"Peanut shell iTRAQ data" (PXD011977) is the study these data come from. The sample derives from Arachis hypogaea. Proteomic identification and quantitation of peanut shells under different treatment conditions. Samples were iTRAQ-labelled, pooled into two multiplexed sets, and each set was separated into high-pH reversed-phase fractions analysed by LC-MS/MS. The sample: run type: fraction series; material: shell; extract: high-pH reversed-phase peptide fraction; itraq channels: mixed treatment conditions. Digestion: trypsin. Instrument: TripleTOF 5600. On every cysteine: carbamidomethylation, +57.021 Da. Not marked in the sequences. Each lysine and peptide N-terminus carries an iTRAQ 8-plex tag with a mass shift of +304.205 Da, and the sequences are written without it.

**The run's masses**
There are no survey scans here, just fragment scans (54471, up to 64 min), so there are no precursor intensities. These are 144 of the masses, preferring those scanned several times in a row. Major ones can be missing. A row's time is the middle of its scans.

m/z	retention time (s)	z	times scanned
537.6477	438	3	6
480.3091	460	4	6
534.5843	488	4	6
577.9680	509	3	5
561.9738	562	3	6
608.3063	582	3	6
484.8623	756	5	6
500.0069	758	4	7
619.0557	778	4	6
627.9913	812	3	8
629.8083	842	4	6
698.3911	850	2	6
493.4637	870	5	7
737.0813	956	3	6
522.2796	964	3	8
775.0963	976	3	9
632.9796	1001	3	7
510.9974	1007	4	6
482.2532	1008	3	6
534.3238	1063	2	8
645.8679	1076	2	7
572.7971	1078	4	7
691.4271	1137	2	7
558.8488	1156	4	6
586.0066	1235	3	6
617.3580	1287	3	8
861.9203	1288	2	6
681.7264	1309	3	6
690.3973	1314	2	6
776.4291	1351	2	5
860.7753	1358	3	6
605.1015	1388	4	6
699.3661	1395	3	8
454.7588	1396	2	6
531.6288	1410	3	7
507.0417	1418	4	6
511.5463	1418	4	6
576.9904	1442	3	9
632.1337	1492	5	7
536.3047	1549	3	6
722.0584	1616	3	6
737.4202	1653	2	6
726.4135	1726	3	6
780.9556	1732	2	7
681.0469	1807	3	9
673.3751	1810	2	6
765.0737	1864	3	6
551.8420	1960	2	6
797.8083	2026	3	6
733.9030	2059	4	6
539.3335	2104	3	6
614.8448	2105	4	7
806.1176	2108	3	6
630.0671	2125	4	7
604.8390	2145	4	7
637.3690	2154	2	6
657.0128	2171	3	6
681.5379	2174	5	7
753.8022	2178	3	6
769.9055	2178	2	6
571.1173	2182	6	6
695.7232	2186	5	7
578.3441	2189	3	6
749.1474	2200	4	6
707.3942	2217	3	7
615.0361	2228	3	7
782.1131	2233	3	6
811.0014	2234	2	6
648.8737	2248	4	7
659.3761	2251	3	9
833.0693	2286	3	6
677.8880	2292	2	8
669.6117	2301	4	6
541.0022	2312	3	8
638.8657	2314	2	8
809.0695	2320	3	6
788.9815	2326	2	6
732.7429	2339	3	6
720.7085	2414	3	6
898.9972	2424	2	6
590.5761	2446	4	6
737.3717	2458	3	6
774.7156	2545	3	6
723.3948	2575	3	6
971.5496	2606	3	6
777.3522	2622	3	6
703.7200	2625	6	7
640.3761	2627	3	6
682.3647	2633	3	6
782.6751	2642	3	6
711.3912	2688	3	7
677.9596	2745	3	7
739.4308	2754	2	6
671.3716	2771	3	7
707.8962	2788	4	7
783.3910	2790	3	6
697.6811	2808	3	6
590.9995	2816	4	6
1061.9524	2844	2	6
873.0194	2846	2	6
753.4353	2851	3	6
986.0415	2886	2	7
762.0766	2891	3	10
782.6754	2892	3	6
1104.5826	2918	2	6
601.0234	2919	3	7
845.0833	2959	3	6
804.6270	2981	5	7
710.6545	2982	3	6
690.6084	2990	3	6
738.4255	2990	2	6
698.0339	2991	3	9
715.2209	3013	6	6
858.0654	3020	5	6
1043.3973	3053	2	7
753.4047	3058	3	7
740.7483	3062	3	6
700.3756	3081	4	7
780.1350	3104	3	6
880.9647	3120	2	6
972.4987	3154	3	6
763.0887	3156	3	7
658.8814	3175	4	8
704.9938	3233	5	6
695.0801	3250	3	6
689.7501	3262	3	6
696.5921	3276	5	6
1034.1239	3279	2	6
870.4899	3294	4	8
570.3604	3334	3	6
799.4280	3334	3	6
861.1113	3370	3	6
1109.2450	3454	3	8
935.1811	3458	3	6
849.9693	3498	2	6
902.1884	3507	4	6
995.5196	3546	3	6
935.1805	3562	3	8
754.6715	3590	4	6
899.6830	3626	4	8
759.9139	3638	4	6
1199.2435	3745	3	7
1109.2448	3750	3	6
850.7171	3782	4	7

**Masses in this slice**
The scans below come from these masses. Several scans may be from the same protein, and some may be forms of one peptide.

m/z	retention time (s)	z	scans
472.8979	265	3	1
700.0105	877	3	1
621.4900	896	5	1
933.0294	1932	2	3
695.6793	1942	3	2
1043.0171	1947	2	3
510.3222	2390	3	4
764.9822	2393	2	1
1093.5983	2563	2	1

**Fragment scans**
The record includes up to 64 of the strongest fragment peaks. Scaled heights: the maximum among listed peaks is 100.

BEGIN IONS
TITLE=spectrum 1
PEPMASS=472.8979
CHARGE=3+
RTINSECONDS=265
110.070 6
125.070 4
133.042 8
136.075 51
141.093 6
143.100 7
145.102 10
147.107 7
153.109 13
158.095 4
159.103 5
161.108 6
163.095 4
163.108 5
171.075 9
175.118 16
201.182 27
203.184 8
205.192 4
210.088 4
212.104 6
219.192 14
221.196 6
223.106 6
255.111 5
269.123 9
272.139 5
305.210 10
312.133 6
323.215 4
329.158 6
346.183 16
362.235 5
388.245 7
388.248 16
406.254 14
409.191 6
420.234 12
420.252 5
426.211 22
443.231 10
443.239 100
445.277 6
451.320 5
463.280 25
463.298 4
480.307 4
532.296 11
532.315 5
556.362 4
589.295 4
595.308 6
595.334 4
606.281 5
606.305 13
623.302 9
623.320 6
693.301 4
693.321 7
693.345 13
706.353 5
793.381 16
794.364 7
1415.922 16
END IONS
Top candidate: TGCTSYPGNR [very strong]
Protein: Osmotin-like protein (Ahy_B03g068399, A0A445A9V2)
Peaks accounted for:
imm(C(cam)): 133.042
imm(Y): 136.075
y1-17: 158.095
y1: 175.118
int PGN: 269.123
y2-17: 272.139
intact tag: 305.210
y3-17: 329.158
y3: 346.183
b1: 406.254
y4-17: 426.211
y4: 443.239
b2-18: 445.277
b2: 463.280
a3: 595.308
y5: 606.305
b3: 623.320
y6: 693.321
b4-18: 706.353
b5-18: 793.381
y7: 794.364

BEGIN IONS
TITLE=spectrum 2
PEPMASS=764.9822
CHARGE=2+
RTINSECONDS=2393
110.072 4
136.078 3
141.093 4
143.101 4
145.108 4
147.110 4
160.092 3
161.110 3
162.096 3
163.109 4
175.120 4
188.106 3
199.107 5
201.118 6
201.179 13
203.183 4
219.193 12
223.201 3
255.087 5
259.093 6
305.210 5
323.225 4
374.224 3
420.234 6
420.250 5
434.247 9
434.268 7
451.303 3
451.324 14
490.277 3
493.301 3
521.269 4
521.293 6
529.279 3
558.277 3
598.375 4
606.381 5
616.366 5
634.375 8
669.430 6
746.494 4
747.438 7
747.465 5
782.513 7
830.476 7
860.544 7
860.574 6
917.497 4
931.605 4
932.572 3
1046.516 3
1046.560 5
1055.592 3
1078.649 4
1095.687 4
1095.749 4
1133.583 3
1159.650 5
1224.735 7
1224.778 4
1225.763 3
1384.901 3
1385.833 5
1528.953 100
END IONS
Top candidate: ESLLLAFK [very strong]
Protein: Plastid lipid-associated protein/fibrillin conserved domain-containing protein (Ahy_A09g045640, A0A445BMV2)
Peaks accounted for:
b1: 434.247
y1: 451.324
a2: 493.301
b2: 521.293
y2: 598.375
a3: 606.381
b3-18: 616.366
b3: 634.375
y3: 669.430
b4: 747.465
y4: 782.513
b5: 860.544
b7: 1078.649
y7: 1095.687

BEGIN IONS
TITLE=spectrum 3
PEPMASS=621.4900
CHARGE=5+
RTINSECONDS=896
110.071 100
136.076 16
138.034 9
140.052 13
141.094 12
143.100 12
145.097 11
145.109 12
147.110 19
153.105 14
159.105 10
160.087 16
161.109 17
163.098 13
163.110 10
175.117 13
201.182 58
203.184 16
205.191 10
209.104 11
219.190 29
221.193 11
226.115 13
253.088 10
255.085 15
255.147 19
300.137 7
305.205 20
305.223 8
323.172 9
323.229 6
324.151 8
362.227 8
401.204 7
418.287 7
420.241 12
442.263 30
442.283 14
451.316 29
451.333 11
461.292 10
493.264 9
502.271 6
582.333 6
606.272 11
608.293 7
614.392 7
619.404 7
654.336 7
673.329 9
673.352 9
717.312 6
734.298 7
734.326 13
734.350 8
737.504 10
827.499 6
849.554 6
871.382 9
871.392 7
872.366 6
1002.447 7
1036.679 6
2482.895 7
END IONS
Top candidate: HACPQSFTFAHDTPSLMHQCSSPR [weak]; alternatively HACPQAFTFAHDTPSLM[Oxidation]HQCSSPR [very weak]
More than one sequence is compatible with the scan.
Protein: Osmotin-like protein (Ahy_B03g068399, A0A445A9V2), if the peptide is right
Peaks accounted for, assuming the first:
imm(H): 110.071
y1: 175.117
y2-17: 255.147
b1: 442.263
y5: 606.272
b8-18(2+): 608.293
b3: 673.329
y6-17: 717.312
y6: 734.326
y7: 871.382

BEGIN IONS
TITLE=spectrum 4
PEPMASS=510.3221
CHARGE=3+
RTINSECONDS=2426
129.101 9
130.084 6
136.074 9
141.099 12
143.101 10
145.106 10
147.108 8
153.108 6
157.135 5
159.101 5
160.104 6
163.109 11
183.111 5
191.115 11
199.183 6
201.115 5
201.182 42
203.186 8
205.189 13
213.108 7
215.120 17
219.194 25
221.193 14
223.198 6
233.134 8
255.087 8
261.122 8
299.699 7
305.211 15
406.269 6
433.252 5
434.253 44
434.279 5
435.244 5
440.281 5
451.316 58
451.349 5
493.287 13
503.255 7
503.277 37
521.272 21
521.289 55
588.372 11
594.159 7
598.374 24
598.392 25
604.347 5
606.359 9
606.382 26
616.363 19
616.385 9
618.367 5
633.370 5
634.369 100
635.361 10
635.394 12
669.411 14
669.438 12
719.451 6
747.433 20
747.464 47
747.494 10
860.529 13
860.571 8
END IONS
The same neutral mass as scan 2, at another charge. Recurring here: scan 2's b1, b2, b3, b4, b5 and y1.
Top candidate: ESLLLAFK [very strong]
Protein: Plastid lipid-associated protein/fibrillin conserved domain-containing protein (Ahy_A09g045640, A0A445BMV2)
Peaks accounted for:
y2(2+): 299.699
intact tag: 305.211
b1: 434.253
y1: 451.316
a2: 493.287
b2-18: 503.277
b2: 521.289
y2: 598.392
a3: 606.382
b3-18: 616.363
b3: 634.369
y3: 669.411
b4: 747.464
b5: 860.529

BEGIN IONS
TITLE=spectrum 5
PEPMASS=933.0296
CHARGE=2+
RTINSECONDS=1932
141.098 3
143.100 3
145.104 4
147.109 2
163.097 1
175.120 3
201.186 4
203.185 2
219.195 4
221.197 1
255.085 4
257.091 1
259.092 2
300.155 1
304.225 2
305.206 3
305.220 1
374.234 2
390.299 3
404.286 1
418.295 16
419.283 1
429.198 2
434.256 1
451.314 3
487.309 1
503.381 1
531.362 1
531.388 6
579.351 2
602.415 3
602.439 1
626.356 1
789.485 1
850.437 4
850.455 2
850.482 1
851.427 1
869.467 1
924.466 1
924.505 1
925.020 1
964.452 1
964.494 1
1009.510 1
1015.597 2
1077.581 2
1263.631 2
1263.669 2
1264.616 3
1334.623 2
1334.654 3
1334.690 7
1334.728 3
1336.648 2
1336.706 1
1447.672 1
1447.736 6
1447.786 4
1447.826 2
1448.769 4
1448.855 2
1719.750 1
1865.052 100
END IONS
Top candidate: LIAGELNPSSGTVFR [very strong]
Protein: ABC transporter domain-containing protein (Ahy_A09g046760, A0A445BQQ8)
Peaks accounted for:
y1: 175.120
int GEL: 300.155
a1: 390.299
b1: 418.295
a2: 503.381
b2: 531.388
b3: 602.415
y8: 850.437
p-17(2+): 924.505
y9: 964.494
b7: 1015.597
y10: 1077.581
y12: 1263.631
y13: 1334.654
y14: 1447.736

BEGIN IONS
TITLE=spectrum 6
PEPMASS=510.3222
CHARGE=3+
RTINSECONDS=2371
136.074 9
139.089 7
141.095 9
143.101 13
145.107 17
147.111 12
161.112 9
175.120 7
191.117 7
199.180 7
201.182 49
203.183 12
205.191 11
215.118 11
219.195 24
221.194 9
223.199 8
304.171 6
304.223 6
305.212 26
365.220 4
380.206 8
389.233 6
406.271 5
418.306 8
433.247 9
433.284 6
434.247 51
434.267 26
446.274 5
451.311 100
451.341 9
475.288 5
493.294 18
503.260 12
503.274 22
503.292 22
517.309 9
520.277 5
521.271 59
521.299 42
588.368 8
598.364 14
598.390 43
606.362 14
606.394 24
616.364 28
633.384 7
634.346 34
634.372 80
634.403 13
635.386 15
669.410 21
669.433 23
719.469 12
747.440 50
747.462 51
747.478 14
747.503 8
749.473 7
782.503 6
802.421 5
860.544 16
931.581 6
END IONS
Same precursor as scan 4. Recurring here: scan 4's b1, b3, b4, b5, y1 and y2.
Top candidate: ESLLLAFK [very strong]
Protein: Plastid lipid-associated protein/fibrillin conserved domain-containing protein (Ahy_A09g045640, A0A445BMV2)
Peaks accounted for:
intact tag: 305.212
b1: 434.247
y1: 451.311
a2: 493.294
b2-18: 503.274
y2: 598.390
b3-18: 616.364
b3: 634.372
y3: 669.433
a4: 719.469
b4: 747.462
y4: 782.503
b5: 860.544
b6: 931.581

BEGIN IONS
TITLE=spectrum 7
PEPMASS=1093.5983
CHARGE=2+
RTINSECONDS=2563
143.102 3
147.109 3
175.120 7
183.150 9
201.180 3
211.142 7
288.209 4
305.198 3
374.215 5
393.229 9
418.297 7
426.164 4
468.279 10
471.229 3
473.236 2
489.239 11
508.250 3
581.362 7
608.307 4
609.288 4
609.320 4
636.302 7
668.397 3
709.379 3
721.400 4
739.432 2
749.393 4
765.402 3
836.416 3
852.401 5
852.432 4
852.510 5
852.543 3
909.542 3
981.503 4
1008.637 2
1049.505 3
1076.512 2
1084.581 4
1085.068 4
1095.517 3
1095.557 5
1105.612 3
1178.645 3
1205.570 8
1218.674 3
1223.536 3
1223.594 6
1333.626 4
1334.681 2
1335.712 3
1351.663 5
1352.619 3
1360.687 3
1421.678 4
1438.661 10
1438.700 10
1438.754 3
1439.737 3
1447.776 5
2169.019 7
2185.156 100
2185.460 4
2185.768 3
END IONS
Top candidate: YLSALGVENNQLYELR [strong]
Protein: PsbP C-terminal domain-containing protein (Ahy_A02g009631, A0A445EHP2)
Peaks accounted for:
y1: 175.120
y2: 288.209
b1: 468.279
b2: 581.362
b3: 668.397
b4: 739.432
b5: 852.510
b6: 909.542
p-18(2+): 1084.581
y11: 1334.681
y12: 1447.776

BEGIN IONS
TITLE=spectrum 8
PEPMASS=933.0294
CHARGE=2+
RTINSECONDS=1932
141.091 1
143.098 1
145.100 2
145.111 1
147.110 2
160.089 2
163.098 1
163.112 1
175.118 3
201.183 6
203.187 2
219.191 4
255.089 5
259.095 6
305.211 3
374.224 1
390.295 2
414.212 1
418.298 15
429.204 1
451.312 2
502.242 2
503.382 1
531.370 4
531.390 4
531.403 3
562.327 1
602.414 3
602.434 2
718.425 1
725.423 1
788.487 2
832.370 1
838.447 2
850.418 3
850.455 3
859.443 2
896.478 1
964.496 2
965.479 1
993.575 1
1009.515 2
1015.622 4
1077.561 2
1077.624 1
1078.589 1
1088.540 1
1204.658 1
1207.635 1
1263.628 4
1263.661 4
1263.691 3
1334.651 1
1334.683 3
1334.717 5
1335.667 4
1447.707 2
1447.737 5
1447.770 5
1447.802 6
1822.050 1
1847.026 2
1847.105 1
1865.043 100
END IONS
The same precursor as scan 5 and at about the same time. The peaks in common include scan 5's b2, b3, y1, y8, y9, y10, y12 and y13.
Top candidate: LIAGELNPSSGTVFR [very strong]
Protein: ABC transporter domain-containing protein (Ahy_A09g046760, A0A445BQQ8)
Peaks accounted for:
y1: 175.118
a1: 390.295
b1: 418.298
a2: 503.382
b2: 531.390
b3: 602.414
b5: 788.487
y8: 850.455
y9: 964.496
b7: 1015.622
y10: 1077.561
y12: 1263.628
y13: 1334.683
y14: 1447.770

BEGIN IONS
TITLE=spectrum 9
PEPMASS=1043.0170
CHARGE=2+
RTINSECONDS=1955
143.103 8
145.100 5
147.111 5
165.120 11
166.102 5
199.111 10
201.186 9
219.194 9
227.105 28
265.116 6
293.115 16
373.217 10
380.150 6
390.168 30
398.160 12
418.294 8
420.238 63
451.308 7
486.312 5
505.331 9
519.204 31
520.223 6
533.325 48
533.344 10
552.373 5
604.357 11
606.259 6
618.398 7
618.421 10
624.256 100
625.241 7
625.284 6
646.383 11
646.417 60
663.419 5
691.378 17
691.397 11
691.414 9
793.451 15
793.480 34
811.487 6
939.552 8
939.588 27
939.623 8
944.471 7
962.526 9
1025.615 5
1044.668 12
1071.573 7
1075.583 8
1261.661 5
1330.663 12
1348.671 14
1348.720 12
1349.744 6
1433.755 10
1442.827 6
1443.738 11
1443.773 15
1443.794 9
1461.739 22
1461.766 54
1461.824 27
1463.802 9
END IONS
Top candidate: LDASPSSLGESIPEYES [very strong]
Protein: Plastid lipid-associated protein/fibrillin conserved domain-containing protein (Ahy_A09g045640, A0A445BMV2)
Peaks accounted for:
y3-18: 380.150
int PEY: 390.168
y3: 398.160
b1: 418.294
a2: 505.331
b2: 533.325
b3: 604.357
y5: 624.256
b4: 691.397
b7: 962.526
b8: 1075.583
b10: 1261.661
b11-18: 1330.663
b11: 1348.671
b12-18: 1443.773
b12: 1461.766

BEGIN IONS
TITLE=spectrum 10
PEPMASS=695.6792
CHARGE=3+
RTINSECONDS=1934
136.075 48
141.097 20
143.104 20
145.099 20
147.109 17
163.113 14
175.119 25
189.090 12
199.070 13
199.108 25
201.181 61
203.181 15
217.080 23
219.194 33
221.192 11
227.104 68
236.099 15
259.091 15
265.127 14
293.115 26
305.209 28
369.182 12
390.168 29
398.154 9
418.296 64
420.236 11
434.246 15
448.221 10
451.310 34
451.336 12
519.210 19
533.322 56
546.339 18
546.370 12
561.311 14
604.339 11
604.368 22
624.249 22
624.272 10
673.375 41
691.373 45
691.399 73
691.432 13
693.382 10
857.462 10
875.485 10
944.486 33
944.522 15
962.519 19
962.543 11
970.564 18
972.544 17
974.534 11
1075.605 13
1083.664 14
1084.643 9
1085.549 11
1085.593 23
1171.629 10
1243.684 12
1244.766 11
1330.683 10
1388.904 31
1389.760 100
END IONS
The same neutral mass as scan 9, in a different charge state and at about the same time. Recurring here: that scan's b1, b2, b3, b4, b7, b8, y3 and y5.
Top candidate: LDASPSSLGESIPEYES [very strong]
Protein: Plastid lipid-associated protein/fibrillin conserved domain-containing protein (Ahy_A09g045640, A0A445BMV2)
Peaks accounted for:
imm(Y): 136.075
y2-18: 217.080
int PEY: 390.168
y3: 398.154
b1: 418.296
int PEYE: 519.210
b2: 533.322
b3: 604.368
y5: 624.249
b4-18: 673.375
b4: 691.399
b6-18: 857.462
b6: 875.485
b7-18: 944.486
b7: 962.519
b8: 1075.605
b11-18: 1330.683

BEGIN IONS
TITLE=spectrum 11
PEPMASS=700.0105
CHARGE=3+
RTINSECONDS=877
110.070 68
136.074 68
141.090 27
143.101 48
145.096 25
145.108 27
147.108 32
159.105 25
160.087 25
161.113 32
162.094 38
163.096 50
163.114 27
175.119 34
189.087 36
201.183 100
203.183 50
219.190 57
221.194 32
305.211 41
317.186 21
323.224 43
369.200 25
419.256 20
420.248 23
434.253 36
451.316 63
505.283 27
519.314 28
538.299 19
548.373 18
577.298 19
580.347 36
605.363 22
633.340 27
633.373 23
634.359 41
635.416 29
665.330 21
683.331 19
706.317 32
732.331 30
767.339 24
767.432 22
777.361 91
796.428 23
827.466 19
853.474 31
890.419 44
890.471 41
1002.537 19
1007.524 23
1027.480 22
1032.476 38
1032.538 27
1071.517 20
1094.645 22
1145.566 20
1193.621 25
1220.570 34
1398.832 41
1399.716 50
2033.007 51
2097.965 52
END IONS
Top candidate: EAQYQM[Oxidation]HLAEMEAAR [very strong]
Protein: ABC transporter domain-containing protein (Ahy_A09g046760, A0A445BQQ8)
Peaks accounted for:
imm(H): 110.070
imm(Y): 136.074
y1: 175.119
intact tag: 305.211
b1: 434.253
b2: 505.283
a3: 605.363
b3: 633.340
y6: 706.317
y7: 777.361
b4: 796.428
y9: 1027.480
b6: 1071.517

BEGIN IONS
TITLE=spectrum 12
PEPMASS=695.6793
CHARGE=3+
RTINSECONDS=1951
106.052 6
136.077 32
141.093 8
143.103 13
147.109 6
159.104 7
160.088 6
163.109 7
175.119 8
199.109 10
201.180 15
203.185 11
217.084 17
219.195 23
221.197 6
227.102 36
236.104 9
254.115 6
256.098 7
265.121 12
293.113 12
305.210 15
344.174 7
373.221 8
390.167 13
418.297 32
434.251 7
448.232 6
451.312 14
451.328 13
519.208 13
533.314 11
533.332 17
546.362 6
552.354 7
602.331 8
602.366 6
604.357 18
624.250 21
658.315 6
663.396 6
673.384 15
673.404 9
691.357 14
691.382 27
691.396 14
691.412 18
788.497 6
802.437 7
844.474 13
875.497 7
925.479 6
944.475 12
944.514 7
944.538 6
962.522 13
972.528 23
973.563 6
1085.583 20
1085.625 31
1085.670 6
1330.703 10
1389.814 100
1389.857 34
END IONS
Same precursor as scan 10 and at about the same time. Shared peaks include scan 10's b1, b2, b3, b4, b6, b7 and y5.
Top candidate: LDASPSSLGESIPEYES [strong]
Protein: Plastid lipid-associated protein/fibrillin conserved domain-containing protein (Ahy_A09g045640, A0A445BMV2)
Peaks accounted for:
y1: 106.052
imm(Y): 136.077
y2-18: 217.084
int PEY: 390.167
b1: 418.297
int PEYE: 519.208
b2: 533.332
b3: 604.357
y5: 624.250
b4-18: 673.384
b4: 691.396
b6: 875.497
b7-18: 944.514
b7: 962.522
b11-18: 1330.703

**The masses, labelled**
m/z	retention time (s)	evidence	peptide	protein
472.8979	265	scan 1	TGCTSYPGNR	Osmotin-like protein (A0A445A9V2)
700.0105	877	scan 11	EAQYQM[Oxidation]HLAEMEAAR	ABC transporter domain-containing protein (A0A445BQQ8)
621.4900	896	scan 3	HACPQSFTFAHDTPSLMHQCSSPR (uncertain)	Osmotin-like protein (A0A445A9V2), if the peptide is right
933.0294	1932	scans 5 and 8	LIAGELNPSSGTVFR	ABC transporter domain-containing protein (A0A445BQQ8)
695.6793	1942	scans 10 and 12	LDASPSSLGESIPEYES	Plastid lipid-associated protein/fibrillin conserved domain-containing protein (A0A445BMV2)
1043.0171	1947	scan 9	LDASPSSLGESIPEYES	Plastid lipid-associated protein/fibrillin conserved domain-containing protein (A0A445BMV2)
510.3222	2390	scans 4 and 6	ESLLLAFK	Plastid lipid-associated protein/fibrillin conserved domain-containing protein (A0A445BMV2)
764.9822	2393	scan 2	ESLLLAFK	Plastid lipid-associated protein/fibrillin conserved domain-containing protein (A0A445BMV2)
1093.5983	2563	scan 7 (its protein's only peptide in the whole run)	YLSALGVENNQLYELR	PsbP C-terminal domain-containing protein (A0A445EHP2) (rests on one peptide)

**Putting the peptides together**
- Scans 2, 4, 6, 9, 10 and 12: 2 peptides of Plastid lipid-associated protein/fibrillin conserved domain-containing protein (Ahy_A09g045640, A0A445BMV2). These scans cover residues 78-85 and 349-365 of its 365 residues.
- Scans 5, 8 and 11: 2 peptides of ABC transporter domain-containing protein (Ahy_A09g046760, A0A445BQQ8). These scans cover residues 140-154 and 545-559 of its 709 residues.